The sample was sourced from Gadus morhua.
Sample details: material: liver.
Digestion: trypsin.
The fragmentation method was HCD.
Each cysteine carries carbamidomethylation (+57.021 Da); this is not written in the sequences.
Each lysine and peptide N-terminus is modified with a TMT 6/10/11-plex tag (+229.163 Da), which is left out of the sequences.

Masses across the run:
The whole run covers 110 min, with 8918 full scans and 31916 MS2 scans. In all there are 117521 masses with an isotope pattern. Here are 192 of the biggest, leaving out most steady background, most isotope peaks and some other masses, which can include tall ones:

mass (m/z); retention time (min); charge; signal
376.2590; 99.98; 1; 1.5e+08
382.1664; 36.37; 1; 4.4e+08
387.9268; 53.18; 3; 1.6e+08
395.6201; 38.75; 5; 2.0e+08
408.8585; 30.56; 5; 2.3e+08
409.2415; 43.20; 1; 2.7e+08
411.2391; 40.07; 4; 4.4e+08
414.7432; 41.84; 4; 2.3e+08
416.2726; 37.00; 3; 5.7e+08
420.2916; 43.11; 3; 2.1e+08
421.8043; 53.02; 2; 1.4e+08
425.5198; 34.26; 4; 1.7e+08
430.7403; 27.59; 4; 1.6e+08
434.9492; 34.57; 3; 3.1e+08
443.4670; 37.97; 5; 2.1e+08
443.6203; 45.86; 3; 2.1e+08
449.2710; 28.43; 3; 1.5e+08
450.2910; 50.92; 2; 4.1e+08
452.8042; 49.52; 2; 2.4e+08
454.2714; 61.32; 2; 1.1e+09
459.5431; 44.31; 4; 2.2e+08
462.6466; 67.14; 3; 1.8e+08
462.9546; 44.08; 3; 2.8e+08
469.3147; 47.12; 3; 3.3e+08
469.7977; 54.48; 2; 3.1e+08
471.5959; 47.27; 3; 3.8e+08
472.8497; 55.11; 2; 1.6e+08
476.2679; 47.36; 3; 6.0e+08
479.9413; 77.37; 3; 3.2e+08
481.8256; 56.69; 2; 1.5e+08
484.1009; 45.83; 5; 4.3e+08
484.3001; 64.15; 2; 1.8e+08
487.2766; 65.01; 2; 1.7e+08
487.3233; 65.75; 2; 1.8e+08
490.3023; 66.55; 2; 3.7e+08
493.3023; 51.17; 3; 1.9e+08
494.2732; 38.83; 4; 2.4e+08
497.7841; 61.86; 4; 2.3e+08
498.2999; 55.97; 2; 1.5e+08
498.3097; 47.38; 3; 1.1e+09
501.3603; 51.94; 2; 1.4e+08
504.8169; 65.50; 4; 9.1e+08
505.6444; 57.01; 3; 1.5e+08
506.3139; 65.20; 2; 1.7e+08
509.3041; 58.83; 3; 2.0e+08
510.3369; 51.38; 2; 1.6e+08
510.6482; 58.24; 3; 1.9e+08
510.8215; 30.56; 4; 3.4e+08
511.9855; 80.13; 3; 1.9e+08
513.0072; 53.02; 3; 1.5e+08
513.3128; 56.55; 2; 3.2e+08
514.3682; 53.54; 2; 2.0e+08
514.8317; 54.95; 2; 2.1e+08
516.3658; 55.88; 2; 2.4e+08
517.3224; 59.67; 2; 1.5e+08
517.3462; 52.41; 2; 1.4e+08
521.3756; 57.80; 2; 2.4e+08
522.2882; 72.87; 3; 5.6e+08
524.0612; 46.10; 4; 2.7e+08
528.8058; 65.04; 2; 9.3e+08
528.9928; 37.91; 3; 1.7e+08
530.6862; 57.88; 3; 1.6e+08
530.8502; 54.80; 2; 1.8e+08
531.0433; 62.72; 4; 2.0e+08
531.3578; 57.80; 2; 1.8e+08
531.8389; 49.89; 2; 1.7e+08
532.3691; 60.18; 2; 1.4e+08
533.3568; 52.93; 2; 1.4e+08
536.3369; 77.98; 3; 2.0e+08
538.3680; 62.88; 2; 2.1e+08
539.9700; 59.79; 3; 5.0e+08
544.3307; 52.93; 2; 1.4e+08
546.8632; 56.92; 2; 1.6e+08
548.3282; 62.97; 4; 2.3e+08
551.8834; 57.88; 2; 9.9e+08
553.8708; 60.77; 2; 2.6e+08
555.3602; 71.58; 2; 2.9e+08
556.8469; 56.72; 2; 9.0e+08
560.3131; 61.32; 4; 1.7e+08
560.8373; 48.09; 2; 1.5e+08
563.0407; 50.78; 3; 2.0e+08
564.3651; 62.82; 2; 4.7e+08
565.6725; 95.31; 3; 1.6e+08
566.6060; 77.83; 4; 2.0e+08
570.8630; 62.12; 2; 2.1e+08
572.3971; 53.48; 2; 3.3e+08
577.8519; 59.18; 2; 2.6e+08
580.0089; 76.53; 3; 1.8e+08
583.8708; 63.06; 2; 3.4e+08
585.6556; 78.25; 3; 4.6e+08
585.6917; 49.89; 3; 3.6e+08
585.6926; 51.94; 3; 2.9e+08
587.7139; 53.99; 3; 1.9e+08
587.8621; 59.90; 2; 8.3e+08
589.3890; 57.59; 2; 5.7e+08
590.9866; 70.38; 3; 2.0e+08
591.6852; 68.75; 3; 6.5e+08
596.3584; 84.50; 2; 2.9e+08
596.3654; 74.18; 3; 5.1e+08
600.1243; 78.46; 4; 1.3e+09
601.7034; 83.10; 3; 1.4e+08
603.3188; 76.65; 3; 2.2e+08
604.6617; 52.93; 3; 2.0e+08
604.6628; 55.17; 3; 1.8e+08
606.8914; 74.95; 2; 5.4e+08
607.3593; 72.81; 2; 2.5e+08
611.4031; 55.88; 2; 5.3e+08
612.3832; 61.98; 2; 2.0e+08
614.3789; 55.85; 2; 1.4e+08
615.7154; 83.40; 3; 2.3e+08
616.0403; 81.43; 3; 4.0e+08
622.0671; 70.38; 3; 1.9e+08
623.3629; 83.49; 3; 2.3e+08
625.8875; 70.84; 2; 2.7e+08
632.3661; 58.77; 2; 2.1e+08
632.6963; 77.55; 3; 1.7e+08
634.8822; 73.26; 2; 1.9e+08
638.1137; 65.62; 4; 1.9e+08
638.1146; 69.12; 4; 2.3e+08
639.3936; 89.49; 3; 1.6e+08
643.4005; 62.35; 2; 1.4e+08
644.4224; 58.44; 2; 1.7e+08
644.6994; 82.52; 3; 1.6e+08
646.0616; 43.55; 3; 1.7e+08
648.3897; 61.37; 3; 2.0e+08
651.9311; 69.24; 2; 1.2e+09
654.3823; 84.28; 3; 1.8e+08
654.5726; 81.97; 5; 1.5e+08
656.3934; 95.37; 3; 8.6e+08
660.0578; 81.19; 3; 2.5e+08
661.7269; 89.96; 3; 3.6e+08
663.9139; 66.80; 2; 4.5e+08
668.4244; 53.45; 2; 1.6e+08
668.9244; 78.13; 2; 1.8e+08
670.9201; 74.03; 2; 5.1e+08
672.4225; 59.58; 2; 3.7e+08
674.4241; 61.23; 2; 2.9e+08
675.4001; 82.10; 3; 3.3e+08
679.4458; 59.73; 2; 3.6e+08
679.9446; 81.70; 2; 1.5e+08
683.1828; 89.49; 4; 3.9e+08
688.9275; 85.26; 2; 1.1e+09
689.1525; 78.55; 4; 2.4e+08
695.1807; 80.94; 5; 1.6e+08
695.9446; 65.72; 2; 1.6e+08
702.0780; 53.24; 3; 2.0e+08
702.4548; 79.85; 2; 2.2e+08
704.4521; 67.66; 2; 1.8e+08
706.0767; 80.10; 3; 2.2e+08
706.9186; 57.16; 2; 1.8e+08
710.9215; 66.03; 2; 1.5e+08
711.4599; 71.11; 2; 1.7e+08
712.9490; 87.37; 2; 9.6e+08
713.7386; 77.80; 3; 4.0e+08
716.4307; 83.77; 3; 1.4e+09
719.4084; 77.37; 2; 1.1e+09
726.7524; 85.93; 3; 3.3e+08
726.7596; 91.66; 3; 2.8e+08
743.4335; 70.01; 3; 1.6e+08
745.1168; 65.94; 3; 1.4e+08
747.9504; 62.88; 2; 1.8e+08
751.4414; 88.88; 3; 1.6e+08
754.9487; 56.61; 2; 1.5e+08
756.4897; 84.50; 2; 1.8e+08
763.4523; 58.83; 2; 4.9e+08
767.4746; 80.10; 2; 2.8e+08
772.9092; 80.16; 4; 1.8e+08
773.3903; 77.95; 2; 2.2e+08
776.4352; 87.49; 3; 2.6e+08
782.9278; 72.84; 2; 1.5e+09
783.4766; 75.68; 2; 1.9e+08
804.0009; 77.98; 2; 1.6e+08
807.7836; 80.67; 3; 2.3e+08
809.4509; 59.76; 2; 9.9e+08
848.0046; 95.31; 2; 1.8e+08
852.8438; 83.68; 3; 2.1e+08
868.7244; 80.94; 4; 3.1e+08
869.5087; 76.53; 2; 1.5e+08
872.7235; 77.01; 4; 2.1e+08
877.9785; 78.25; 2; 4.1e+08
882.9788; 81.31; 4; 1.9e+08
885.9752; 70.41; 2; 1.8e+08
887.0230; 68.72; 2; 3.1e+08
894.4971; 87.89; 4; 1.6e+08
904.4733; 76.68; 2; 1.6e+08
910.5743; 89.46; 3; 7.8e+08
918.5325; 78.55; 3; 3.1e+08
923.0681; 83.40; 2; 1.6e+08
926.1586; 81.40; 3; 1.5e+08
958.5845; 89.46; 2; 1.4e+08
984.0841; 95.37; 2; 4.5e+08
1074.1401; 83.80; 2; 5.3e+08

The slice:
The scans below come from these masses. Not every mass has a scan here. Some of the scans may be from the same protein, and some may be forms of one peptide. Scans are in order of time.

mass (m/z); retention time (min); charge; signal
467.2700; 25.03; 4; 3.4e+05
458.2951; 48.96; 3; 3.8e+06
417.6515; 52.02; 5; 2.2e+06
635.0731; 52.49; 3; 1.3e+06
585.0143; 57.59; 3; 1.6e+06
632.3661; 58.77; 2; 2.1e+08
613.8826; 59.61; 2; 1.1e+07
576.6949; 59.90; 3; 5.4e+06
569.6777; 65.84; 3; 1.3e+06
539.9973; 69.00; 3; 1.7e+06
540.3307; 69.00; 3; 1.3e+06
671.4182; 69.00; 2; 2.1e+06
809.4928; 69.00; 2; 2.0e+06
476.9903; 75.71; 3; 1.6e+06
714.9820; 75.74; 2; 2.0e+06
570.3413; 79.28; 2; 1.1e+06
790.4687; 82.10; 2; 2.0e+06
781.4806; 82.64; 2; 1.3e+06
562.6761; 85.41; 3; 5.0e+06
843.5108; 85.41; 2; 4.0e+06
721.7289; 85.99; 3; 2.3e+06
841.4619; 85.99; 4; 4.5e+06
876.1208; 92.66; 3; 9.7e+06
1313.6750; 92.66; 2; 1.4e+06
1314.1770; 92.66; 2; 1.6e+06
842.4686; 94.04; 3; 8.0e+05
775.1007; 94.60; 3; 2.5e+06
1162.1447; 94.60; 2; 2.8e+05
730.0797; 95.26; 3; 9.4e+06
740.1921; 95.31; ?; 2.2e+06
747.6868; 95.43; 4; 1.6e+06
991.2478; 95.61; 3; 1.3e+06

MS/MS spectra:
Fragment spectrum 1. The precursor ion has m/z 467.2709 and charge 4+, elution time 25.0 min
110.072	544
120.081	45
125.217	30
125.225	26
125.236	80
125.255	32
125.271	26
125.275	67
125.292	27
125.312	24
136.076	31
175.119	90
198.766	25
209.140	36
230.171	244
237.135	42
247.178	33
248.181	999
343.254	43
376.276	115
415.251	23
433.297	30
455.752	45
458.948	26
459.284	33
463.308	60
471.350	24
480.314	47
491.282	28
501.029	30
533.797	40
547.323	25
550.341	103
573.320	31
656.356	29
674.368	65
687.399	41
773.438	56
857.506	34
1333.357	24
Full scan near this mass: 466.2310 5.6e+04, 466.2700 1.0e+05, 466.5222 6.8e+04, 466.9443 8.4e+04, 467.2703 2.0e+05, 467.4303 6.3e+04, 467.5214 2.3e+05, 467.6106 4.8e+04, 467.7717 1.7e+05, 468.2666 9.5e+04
Ion assignments:
110.072 H immonium
230.171 cleaved tag
376.276 y1
550.341 y3
674.368 b5
463.308 y2
773.438 b6
455.752 b7 2+
687.399 y4
533.797 b9 2+
857.506 y6
573.320 b4
656.356 b5-H2O
547.323 y8 2+
415.251 b2
Likeliest peptide: ANGTTVHVGIHSSK (99%)

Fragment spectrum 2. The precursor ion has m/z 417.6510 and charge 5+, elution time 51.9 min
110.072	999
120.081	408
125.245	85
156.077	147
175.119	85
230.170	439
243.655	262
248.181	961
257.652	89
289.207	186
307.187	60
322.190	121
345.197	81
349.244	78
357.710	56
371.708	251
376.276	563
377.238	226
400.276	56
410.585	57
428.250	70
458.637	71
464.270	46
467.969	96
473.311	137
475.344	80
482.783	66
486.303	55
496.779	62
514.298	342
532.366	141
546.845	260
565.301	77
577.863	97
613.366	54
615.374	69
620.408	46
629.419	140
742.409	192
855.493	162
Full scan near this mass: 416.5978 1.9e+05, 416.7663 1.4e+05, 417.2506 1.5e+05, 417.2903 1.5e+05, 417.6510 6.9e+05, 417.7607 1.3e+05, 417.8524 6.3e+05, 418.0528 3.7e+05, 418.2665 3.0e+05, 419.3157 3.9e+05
Ion assignments: nothing assigned
Likeliest peptide: no confident match

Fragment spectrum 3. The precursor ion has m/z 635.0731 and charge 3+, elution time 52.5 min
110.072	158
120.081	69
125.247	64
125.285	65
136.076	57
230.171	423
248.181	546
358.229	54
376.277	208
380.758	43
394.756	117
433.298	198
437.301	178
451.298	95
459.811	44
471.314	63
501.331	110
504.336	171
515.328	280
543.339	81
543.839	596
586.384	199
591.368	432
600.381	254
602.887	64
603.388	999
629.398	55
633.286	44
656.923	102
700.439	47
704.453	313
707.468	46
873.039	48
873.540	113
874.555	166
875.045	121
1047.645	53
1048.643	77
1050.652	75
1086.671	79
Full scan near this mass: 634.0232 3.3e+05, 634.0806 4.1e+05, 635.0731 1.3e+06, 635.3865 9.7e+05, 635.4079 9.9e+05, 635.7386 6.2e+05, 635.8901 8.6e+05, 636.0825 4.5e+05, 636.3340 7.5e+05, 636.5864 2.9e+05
Ion assignments:
543.839 b6 2+
591.368 y4
230.171 cleaved tag
704.453 y5
515.328 b5 2+
600.381 b7 2+
376.277 y1
433.298 y2
504.336 y3
874.555 y7
394.756 b3 2+
656.923 b8 2+
451.298 b4 2+
1086.671 b6
629.398 parent-NH3 3+
700.439 b9 2+
Likeliest peptide: KSNLQGILSAGK (90%)

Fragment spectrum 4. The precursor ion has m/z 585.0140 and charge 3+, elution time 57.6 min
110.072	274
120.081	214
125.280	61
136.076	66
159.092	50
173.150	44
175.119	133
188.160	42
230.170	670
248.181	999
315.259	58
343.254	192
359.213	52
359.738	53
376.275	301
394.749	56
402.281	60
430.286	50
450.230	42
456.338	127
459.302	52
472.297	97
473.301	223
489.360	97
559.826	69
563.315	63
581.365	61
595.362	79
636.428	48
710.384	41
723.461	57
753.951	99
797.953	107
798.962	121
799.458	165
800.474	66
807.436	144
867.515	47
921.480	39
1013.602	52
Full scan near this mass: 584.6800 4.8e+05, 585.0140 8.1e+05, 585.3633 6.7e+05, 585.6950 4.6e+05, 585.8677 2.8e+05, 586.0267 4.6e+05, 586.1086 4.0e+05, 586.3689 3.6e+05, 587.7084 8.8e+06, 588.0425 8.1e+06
Ion assignments:
230.170 cleaved tag
473.301 b4 2+
120.081 F immonium
807.436 y7
175.119 y1
595.362 b6 2+
563.315 y5
359.738 b2 2+
450.230 y4
710.384 y6
921.480 y8
Likeliest peptide: MKLNPFLTSSR via the M+1 peak (99%)

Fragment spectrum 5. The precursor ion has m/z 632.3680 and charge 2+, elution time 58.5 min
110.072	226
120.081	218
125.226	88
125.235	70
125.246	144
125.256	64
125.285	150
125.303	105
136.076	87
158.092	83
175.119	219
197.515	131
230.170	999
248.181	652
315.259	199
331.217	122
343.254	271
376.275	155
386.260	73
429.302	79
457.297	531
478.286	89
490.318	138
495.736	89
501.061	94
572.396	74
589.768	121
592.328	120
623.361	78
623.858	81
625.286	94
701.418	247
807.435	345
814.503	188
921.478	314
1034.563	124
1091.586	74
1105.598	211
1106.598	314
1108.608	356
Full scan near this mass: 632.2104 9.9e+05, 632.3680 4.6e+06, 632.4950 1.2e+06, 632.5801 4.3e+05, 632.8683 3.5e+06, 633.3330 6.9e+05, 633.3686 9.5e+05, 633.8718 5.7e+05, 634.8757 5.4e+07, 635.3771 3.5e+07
Ion assignments:
230.170 cleaved tag
457.297 b2
807.435 y7
921.478 y8
343.254 b1
701.418 b4
175.119 y1
120.081 F immonium
315.259 a1
814.503 b5
158.092 y1-NH3
623.858 parent-NH3 2+
429.302 a2
623.361 parent-H2O 2+
Likeliest peptide: LNPFLTSSR (99%)

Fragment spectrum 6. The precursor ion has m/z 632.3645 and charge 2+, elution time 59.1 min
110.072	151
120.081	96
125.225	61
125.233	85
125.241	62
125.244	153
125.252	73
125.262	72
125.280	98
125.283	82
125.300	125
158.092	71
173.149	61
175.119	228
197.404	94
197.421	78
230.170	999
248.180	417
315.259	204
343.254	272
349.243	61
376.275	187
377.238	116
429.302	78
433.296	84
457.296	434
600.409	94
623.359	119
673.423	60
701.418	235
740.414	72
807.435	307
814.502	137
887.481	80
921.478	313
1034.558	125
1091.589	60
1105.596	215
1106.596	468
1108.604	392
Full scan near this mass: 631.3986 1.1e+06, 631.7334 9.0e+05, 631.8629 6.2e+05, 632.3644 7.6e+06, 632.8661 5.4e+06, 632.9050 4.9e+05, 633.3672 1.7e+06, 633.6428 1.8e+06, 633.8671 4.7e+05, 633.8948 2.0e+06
The same precursor as scan 5. The peaks in common include scan 5's b1, b2, b4, b5, y1, y7 and y8.
Ion assignments:
230.170 cleaved tag
457.296 b2
921.478 y8
807.435 y7
343.254 b1
701.418 b4
175.119 y1
315.259 a1
814.502 b5
623.359 parent-H2O 2+
120.081 F immonium
429.302 a2
158.092 y1-NH3
673.423 a4
Likeliest peptide: LNPFLTSSR (99%)

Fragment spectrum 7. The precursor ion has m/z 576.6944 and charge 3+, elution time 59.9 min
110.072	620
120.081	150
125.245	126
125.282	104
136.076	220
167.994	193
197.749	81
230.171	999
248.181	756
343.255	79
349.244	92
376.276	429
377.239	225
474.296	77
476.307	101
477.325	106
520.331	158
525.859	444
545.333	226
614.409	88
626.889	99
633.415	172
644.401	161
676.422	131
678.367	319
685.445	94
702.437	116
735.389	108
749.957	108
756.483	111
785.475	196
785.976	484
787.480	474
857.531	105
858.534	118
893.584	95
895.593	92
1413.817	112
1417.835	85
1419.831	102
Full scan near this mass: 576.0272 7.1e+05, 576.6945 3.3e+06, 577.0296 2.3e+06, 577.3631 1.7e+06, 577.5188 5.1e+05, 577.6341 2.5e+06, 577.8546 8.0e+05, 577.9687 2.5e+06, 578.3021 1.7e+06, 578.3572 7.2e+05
Ion assignments:
230.171 cleaved tag
110.072 H immonium
376.276 y1
633.415 y4
520.331 y3
858.534 b7 iso1
756.483 b6
857.531 b7
685.445 b5
614.409 b4
Likeliest peptide: TIVAAATHVLGSK via the M+2 peak (98%)

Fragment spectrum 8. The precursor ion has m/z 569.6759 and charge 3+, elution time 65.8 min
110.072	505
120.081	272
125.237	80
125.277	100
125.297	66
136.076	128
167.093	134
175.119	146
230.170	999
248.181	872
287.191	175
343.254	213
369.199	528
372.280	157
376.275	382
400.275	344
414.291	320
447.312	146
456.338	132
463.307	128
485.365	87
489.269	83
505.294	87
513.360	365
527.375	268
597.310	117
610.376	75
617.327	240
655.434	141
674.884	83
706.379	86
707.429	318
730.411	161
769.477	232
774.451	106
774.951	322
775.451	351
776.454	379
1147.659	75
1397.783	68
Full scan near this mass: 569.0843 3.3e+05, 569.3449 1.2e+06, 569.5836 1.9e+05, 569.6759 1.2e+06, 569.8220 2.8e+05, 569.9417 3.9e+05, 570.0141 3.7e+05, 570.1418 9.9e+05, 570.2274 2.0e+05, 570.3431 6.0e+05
Ion assignments:
230.170 cleaved tag
376.275 y1
707.429 y4
120.081 F immonium
617.327 b4
287.191 b1
730.411 b5
463.307 y2
489.269 b3
610.376 y3
Likeliest peptide: GMAQLLRPFSK via the M+1 peak (99%)

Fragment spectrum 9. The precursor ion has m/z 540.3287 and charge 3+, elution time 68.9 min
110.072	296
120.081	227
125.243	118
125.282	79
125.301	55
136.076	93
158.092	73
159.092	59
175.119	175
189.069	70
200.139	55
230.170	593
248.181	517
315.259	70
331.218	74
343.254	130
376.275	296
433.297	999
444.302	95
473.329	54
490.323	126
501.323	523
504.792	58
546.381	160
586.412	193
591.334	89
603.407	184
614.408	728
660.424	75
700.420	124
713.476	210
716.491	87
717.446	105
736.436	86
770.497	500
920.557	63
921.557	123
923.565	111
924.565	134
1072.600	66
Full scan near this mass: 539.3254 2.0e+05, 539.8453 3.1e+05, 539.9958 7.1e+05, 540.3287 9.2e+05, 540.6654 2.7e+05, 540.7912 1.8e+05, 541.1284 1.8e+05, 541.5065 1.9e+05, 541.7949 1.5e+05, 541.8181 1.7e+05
Ion assignments:
433.297 y2
614.408 b4
230.170 cleaved tag
501.323 b3
770.497 b6
376.275 y1
713.476 b5
586.412 a4
546.381 y3
700.420 y5-NH3
717.446 y5
444.302 b2
660.424 y4
331.218 b1
189.069 internal-GM
1072.600 b9
473.329 a3
Likeliest peptide: TLGIVGMGNIGK via the M+1 peak (99%)

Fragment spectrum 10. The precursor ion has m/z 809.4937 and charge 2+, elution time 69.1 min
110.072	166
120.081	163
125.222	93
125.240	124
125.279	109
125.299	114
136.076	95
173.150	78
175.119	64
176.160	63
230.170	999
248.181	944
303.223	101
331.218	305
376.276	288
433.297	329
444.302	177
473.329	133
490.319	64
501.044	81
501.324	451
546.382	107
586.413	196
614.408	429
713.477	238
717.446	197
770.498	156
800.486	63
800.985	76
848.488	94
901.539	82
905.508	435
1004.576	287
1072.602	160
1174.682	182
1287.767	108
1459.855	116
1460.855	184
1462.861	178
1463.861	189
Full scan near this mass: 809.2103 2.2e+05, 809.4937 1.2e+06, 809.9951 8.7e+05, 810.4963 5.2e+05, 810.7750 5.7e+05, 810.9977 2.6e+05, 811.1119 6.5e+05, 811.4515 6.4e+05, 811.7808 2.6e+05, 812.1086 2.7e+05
Ion assignments:
230.170 cleaved tag
501.324 b3
905.508 y7
614.408 b4
433.297 y2
331.218 b1
376.276 y1
1004.576 y8
713.477 b5
717.446 y5
586.413 a4
1174.682 y10
444.302 b2
1072.602 b9
770.498 b6
473.329 a3
1287.767 y11
546.382 y3
303.223 a1
848.488 y6
901.539 b7
800.985 parent-NH3 2+
800.486 parent-H2O 2+
Likeliest peptide: TLGIVGMGNIGK (99%)

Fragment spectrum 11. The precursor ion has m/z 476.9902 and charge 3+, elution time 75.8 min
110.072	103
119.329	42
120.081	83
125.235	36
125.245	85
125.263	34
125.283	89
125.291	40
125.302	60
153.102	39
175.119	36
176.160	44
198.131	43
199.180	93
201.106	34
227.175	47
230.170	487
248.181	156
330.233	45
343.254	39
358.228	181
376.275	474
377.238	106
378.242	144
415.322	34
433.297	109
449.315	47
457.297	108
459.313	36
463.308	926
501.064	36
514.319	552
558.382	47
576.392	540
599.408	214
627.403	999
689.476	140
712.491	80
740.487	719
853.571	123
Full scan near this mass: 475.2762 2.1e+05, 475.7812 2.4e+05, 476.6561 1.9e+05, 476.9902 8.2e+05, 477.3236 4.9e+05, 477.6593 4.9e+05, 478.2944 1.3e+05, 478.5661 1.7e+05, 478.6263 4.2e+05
Ion assignments:
627.403 b4
463.308 y2
740.487 b5
514.319 b3
576.392 y3
230.170 cleaved tag
376.275 y1
599.408 a4
358.228 b1
689.476 y4
853.571 b6
457.297 b2
199.180 internal-LL-CO
712.491 a5
449.315 y6-H2O 2+
227.175 internal-LL
558.382 y3-H2O
330.233 a1
Likeliest peptide: QVGLLLLSK (99%)

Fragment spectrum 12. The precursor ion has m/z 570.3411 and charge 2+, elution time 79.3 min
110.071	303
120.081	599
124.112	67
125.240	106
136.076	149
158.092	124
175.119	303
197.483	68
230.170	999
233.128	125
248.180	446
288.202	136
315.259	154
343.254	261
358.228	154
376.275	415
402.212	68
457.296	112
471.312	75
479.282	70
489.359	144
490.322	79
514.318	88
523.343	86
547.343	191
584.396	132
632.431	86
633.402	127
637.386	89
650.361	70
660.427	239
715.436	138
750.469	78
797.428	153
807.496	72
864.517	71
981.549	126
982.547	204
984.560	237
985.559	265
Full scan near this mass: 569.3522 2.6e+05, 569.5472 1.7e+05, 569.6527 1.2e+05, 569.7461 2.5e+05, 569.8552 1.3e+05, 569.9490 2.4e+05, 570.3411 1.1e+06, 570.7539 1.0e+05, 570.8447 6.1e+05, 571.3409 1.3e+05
Ion assignments:
230.170 cleaved tag
120.081 F immonium
175.119 y1
343.254 b1
660.427 b4
547.343 b3
315.259 a1
797.428 y7
158.092 y1-NH3
632.431 a4
490.322 b2
807.496 b5
864.517 b6
650.361 y6
Likeliest peptide: LFGLFGTR (99%)

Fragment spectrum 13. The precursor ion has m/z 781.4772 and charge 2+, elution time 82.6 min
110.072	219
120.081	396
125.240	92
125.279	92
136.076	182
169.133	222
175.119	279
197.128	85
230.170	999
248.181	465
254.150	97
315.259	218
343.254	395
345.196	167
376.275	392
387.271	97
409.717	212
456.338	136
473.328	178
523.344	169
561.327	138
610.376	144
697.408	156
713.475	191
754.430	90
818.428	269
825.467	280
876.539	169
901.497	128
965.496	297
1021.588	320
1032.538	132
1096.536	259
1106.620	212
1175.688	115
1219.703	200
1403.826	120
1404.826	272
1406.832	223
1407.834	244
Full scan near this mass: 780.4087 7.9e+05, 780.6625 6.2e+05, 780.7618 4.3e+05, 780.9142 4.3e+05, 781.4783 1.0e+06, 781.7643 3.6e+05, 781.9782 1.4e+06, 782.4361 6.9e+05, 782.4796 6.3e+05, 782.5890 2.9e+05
Ion assignments:
230.170 cleaved tag
343.254 b1
175.119 y1
315.259 a1
1106.620 y10
1219.703 y11
713.475 b5
136.076 Y immonium
876.539 b6
456.338 b2
1175.688 b9
387.271 y3
Likeliest peptide: LISGLYLGELVR (99%)
Probably mixed in: LAM(+15.99)QEFMILPVGASSFK [z=3] - y1 376.275, y2 523.344, b3 561.327, y3 610.376, y4 697.408, b5 818.428, y6 825.467, b6 965.496, y8 1021.588, b7 1096.536

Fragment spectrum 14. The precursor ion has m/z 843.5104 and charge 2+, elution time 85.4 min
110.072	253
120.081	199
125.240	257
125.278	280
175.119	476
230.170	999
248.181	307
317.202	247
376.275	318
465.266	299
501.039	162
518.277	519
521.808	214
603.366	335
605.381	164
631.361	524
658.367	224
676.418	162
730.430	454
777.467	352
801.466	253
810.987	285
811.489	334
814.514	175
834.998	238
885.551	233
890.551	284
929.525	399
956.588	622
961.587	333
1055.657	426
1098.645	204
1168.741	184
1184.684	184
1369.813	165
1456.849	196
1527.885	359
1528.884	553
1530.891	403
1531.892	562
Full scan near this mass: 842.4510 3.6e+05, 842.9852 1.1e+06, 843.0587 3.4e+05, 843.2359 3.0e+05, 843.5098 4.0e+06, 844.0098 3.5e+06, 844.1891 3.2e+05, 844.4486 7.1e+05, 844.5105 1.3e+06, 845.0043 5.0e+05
Ion assignments:
230.170 cleaved tag
956.588 y10
631.361 b4
518.277 b3
175.119 y1
730.430 b5
1055.657 y11
929.525 b8
603.366 a4
801.466 b6
317.202 b1
834.998 parent-NH3 2+
885.551 y9
1168.741 y12
1184.684 b11
814.514 y8
1369.813 y14
Likeliest peptide: SSNLVAAGLAAILTR (99%)

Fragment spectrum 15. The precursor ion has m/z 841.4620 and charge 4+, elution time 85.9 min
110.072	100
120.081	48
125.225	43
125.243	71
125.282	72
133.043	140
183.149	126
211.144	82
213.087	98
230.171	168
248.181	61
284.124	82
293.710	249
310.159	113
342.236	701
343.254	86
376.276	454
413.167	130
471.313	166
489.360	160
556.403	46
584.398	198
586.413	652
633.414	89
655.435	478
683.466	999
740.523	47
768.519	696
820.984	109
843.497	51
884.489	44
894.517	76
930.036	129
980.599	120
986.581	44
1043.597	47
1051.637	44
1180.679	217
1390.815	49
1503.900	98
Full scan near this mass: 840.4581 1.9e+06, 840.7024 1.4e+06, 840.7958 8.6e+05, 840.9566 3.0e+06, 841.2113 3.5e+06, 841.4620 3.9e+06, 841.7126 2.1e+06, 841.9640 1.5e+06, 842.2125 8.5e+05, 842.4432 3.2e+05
Ion assignments:
683.466 y4
342.236 y4 2+
768.519 b5
586.413 y3
655.435 b4
376.276 y1
293.710 y3 2+
1180.679 b9
584.398 b3
230.171 cleaved tag
471.313 b2
489.360 y2
133.043 C(cam) immonium
413.167 internal-PDAE
930.036 b15 2+
183.149 internal-LP-CO
980.599 b7
820.984 b13 2+
110.072 H immonium
213.087 internal-PD
1503.900 b12
343.254 b1
284.124 internal-PDA
211.144 internal-LP
894.517 b14 2+
843.497 y5
1390.815 b11
120.081 F immonium
740.523 a5
1043.597 b17 2+
556.403 a3
1051.637 b8
986.581 b16 2+
Likeliest peptide: LQIALPDAEPLIHFALNCGASGCPPIK via the M+2 peak (98%)

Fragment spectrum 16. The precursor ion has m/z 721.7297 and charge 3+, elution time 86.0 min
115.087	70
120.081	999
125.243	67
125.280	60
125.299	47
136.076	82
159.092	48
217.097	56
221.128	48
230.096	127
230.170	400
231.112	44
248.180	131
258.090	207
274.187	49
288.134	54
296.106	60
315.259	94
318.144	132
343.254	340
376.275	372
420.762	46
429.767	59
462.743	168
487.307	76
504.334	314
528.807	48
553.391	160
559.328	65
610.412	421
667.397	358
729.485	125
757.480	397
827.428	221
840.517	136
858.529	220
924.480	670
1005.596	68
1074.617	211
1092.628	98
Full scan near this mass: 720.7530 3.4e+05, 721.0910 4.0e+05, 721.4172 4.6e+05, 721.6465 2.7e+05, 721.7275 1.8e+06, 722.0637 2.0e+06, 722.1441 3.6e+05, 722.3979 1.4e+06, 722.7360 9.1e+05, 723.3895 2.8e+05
Ion assignments:
120.081 F immonium
924.480 y5
610.412 b4
230.170 cleaved tag
757.480 b5
376.275 y1
667.397 y3
343.254 b1
504.334 y2
827.428 y4
858.529 b6
1074.617 b8-H2O
258.090 internal-PC
462.743 y5 2+
553.391 b3
840.517 b6-H2O
230.096 internal-PC-CO
729.485 a5
1092.628 b8
315.259 a1
136.076 Y immonium
487.307 y2-NH3
1005.596 b7
Likeliest peptide: LPLGFTFSFPCYQK (99%)

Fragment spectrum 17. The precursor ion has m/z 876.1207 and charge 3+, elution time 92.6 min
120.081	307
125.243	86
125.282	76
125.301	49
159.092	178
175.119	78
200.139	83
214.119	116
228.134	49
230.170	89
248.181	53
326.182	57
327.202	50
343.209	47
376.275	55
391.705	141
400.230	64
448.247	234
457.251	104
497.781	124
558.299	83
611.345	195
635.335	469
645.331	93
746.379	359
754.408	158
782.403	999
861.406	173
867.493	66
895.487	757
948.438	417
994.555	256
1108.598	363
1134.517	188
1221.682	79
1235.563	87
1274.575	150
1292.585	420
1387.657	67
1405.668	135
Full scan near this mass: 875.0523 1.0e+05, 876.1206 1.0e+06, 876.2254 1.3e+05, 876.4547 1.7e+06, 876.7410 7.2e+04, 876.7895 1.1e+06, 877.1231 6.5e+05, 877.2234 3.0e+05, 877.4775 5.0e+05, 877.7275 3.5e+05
Ion assignments:
782.403 b5
895.487 b6
635.335 b4
1292.585 y13
948.438 y10
1108.598 b8
746.379 y8
120.081 F immonium
994.555 b7
1134.517 y11
159.092 W immonium
861.406 y9
754.408 a5
1274.575 y13-H2O
1405.668 y14
214.119 internal-VN
457.251 y5
645.331 y7
230.170 cleaved tag
1235.563 y12
200.139 internal-NL-CO
558.299 y6
1221.682 b9
175.119 y1
1387.657 y14-H2O
867.493 a6
400.230 y4
326.182 y3-NH3
327.202 internal-LVN
228.134 internal-NL
343.209 y3
Likeliest peptide: FSGNFLVNLLGTWSDTSTGGPAR (99%)

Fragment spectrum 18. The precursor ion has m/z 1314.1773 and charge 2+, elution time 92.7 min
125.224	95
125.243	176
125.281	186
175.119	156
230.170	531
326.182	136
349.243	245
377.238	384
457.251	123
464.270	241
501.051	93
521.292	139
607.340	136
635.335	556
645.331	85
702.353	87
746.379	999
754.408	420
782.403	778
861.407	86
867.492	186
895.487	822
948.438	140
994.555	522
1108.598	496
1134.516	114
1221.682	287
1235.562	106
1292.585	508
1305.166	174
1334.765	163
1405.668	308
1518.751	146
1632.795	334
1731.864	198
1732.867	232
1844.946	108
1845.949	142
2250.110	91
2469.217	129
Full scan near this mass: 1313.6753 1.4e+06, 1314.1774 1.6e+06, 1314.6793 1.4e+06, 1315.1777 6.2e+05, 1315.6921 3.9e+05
Ion assignments:
746.379 y8
895.487 b6
782.403 b5
635.335 b4
230.170 cleaved tag
994.555 b7
1292.585 y13
1108.598 b8
754.408 a5
377.238 b1
1632.795 y16
1405.668 y14
1221.682 b9
349.243 a1
464.270 b2
1732.867 y17 iso1
1731.864 y17
867.492 a6
1305.166 parent-NH3 2+
1334.765 b10
175.119 y1
1518.751 y15
1845.949 y18 iso1
948.438 y10
521.292 b3
607.340 a4
326.182 y3-NH3
457.251 y5
1134.516 y11
1844.946 y18
1235.562 y12
2250.110 y22
861.407 y9
645.331 y7
Likeliest peptide: FSGNFLVNLLGTWSDTSTGGPAR via the M+1 peak (99%)

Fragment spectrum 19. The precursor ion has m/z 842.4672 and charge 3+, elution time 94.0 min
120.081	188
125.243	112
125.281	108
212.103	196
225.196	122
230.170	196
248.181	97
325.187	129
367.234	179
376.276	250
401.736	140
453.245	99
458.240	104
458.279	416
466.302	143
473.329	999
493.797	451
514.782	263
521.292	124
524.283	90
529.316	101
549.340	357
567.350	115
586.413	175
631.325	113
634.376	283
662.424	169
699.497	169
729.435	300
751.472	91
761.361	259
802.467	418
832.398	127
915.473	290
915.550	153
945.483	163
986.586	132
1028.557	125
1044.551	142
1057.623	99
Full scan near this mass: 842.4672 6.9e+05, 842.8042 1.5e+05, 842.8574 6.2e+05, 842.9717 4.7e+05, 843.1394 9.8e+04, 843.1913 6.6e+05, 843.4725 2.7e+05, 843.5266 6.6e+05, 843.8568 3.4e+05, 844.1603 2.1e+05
Ion assignments:
915.473 b7
761.361 y7
230.170 cleaved tag
945.483 y9
1044.551 y10
832.398 y8
1028.557 b8
631.325 b4
Likeliest peptide: ADTNLGNILLNIVLAPSMPSSR (90%)

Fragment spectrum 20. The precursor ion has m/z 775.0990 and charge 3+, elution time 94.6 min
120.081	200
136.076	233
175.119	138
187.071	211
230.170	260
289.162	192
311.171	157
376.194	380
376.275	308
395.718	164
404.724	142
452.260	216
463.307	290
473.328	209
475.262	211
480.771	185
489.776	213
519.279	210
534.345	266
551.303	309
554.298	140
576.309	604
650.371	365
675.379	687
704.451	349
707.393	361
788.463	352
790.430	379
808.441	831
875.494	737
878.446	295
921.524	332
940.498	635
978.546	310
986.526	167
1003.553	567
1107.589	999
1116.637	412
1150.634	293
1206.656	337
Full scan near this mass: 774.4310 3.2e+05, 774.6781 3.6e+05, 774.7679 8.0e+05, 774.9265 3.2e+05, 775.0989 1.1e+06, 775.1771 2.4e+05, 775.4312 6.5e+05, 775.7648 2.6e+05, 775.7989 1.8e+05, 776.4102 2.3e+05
Ion assignments:
1107.589 b9
808.441 b6
875.494 y9
675.379 y7
576.309 y6
1003.553 y10
1116.637 y11
376.194 y4
790.430 b6-H2O
650.371 b4
707.393 b5
788.463 y8
1206.656 b10
921.524 b7
978.546 b8
551.303 b3
230.170 cleaved tag
187.071 internal-GE
475.262 y5
120.081 F immonium
289.162 y3
986.526 y10-NH3
175.119 y1
Likeliest peptide: SFSVGTLGEVLQSLVTVSGGR via the M+1 peak (99%)

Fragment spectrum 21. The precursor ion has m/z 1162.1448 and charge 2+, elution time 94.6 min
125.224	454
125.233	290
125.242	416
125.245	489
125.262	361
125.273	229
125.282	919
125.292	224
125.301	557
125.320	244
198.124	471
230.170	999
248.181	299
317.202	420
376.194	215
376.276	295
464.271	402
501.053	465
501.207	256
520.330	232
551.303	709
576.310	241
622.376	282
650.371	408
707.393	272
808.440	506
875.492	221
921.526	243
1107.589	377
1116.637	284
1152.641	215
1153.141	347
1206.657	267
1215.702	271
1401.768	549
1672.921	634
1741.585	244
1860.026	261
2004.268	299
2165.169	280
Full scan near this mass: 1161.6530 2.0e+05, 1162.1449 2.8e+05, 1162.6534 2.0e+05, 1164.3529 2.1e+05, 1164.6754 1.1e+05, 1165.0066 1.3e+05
Ion assignments:
230.170 cleaved tag
551.303 b3
1672.921 y17
1401.768 y14
808.440 b6
317.202 b1
650.371 b4
464.271 b2
1107.589 b9
1153.141 parent-NH3 2+
1116.637 y11
622.376 a4
707.393 b5
1215.702 y12
1206.657 b10
921.526 b7
576.310 y6
875.492 y9
1152.641 parent-H2O 2+
376.194 y4
Likeliest peptide: SFSVGTLGEVLQSLVTVSGGR via the M+1 peak (99%)

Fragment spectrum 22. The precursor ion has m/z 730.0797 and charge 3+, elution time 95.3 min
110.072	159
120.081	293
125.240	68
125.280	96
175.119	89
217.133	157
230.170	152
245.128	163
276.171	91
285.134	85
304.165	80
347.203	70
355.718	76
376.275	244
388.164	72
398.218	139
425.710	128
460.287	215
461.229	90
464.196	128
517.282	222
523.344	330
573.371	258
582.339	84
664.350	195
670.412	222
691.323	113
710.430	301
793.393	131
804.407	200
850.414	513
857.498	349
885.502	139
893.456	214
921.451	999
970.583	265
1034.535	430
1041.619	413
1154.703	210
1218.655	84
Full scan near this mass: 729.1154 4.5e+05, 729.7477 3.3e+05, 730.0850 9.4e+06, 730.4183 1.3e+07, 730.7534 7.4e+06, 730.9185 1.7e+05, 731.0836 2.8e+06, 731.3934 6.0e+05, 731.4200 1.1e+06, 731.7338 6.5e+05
Ion assignments:
921.451 b7
850.414 b6
1034.535 b8
1041.619 y9
857.498 y7
710.430 y6
120.081 F immonium
970.583 y8
573.371 y5
517.282 b3
460.287 y4
893.456 a7
1154.703 y10
664.350 b4
110.072 H immonium
230.170 cleaved tag
398.218 internal-LFH
793.393 b5
175.119 y1
285.134 internal-FH
1218.655 b10
355.718 y6 2+
347.203 y3
Likeliest peptide: GTEFEGAIIALFHLLATR (99%)

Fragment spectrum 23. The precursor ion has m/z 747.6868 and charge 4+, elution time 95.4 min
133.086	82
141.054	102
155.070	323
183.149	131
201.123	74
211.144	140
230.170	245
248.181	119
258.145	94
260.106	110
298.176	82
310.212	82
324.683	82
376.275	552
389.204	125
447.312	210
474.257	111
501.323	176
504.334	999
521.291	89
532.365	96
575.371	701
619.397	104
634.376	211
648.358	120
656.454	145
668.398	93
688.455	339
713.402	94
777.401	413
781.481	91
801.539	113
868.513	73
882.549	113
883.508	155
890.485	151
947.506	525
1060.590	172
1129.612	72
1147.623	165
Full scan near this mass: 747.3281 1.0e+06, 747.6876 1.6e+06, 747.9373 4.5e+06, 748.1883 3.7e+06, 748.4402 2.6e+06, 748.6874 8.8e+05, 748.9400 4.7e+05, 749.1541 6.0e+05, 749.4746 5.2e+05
Ion assignments:
504.334 y3
575.371 y4
376.275 y1
947.506 b7
777.401 b5
688.455 y5
230.170 cleaved tag
447.312 y2
501.323 b3
1060.590 b8
1147.623 b9
883.508 b7-CH4SO
890.485 b6
211.144 internal-PI
183.149 internal-PI-CO
648.358 b4
801.539 y6
260.106 internal-MQ
258.145 internal-GIS
713.402 b5-CH4SO
298.176 internal-ISP
310.212 internal-PIV
201.123 internal-IS
1129.612 b9-H2O
Likeliest peptide: GTLM(+15.99)ELGISPIVTSGLIMQLLAGAK (99%)

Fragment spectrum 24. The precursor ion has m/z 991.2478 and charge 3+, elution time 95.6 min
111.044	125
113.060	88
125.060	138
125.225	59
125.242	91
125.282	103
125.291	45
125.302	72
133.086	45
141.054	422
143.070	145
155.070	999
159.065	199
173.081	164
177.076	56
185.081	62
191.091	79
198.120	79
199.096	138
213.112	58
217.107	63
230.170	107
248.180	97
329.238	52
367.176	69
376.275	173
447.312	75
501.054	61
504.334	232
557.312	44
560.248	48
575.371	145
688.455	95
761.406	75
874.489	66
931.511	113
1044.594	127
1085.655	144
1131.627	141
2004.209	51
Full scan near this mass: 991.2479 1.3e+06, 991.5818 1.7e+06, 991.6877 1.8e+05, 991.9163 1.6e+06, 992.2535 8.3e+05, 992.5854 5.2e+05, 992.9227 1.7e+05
Compared with scan 23, the neutral mass is about 16.00 Da lighter. Recurring here: that scan's y1, y2, y3, y4 and y5. Shifted by that mass: scan 23's b5 to 761.406, b6 to 874.489, b7 to 931.511, b8 to 1044.594, b9 to 1131.627.
Ion assignments:
504.334 y3
376.275 y1
575.371 y4
1131.627 b9
1044.594 b8
931.511 b7
230.170 cleaved tag
688.455 y5
447.312 y2
761.406 b5
874.489 b6
Likeliest peptide: GTLMELGISPIVTSGLIMQLLAGAK (90%)

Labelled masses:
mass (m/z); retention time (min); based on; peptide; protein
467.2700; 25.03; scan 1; ANGTTVHVGIHSSK; RPL26L1
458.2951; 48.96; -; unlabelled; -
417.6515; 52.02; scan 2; unlabelled; -
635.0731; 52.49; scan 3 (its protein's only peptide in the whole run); KSNLQGILSAGK; DEP domain-containing protein (A0A8C4YUI2) (rests on one peptide)
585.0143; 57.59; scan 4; MKLNPFLTSSR via the M+1 peak; RPL26L1
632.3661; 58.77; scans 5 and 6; LNPFLTSSR; RPL26L1
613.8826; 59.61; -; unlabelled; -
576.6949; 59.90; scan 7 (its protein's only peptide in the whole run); TIVAAATHVLGSK via the M+2 peak; Importin 4 (A0A8C4YW94) (rests on one peptide)
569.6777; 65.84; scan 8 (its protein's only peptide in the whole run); GMAQLLRPFSK via the M+1 peak; DEP domain-containing protein (A0A8C4YUI2) (rests on one peptide)
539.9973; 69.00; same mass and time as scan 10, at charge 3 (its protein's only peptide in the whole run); TLGIVGMGNIGK; 2-ketogluconate reductase (A0A8C4ZPY2) (rests on one peptide)
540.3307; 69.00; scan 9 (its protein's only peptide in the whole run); TLGIVGMGNIGK via the M+1 peak; 2-ketogluconate reductase (A0A8C4ZPY2) (rests on one peptide)
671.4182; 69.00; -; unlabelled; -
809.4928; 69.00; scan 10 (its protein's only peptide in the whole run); TLGIVGMGNIGK; 2-ketogluconate reductase (A0A8C4ZPY2) (rests on one peptide)
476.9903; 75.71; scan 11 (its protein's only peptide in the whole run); QVGLLLLSK; Importin 4 (A0A8C4YW94) (rests on one peptide)
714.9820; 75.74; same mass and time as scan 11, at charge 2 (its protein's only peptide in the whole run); QVGLLLLSK; Importin 4 (A0A8C4YW94) (rests on one peptide)
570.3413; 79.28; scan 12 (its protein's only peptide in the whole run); LFGLFGTR; Cholesterol 24-hydroxylase-like (A0A8C5D5I9) (rests on one peptide)
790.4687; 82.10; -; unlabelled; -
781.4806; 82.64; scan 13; LISGLYLGELVR; HKDC1
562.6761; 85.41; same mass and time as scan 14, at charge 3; SSNLVAAGLAAILTR; HKDC1
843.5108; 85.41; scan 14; SSNLVAAGLAAILTR; HKDC1
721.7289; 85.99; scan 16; LPLGFTFSFPCYQK; HKDC1
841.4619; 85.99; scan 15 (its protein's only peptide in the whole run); LQIALPDAEPLIHFALNCGASGCPPIK via the M+2 peak; DEP domain-containing protein (A0A8C4YUI2) (rests on one peptide)
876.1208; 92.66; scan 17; FSGNFLVNLLGTWSDTSTGGPAR; sec61a1a
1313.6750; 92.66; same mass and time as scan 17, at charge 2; FSGNFLVNLLGTWSDTSTGGPAR; sec61a1a
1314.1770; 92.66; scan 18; FSGNFLVNLLGTWSDTSTGGPAR via the M+1 peak; sec61a1a
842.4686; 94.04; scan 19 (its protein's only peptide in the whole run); ADTNLGNILLNIVLAPSMPSSR; nup50 (rests on one peptide)
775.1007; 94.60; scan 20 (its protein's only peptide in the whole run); SFSVGTLGEVLQSLVTVSGGR via the M+1 peak; Importin 4 (A0A8C4YW94) (rests on one peptide)
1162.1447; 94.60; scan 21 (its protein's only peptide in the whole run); SFSVGTLGEVLQSLVTVSGGR via the M+1 peak; Importin 4 (A0A8C4YW94) (rests on one peptide)
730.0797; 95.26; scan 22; GTEFEGAIIALFHLLATR; sec61a1a
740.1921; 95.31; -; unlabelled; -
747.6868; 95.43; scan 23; GTLM(+15.99)ELGISPIVTSGLIMQLLAGAK; sec61a1a
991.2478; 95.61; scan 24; GTLMELGISPIVTSGLIMQLLAGAK; sec61a1a

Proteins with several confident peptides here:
- Scans 1, 4, 5 and 6: 3 peptides of Ribosomal protein L26 (RPL26L1, A0A8C4ZLE4). These scans cover residues 1-11 and 90-103 of its 145 residues.
- Scans 3, 8 and 15: 3 peptides of DEP domain-containing protein (zgc:152951, A0A8C4YUI2). These scans cover residues 355-365, 370-396 and 464-475 of its 491 residues.
- Scans 7, 11, 20 and 21: 3 peptides of Importin 4 (A0A8C4YW94). These scans cover residues 138-146, 881-901 and 1033-1045 of its 1092 residues.
- Scans 13, 14 and 16: 3 peptides of hexokinase (HKDC1, A0A8C4ZEP0). These scans cover residues 299-310, 385-399 and 597-610 of its 958 residues.
- Scans 17, 18, 22, 23 and 24: 3 peptides of Protein transport protein SEC61 subunit alpha (sec61a1a, A0A8C4Z976). These scans cover residues 74-98, 206-223 and 312-334 of its 476 residues.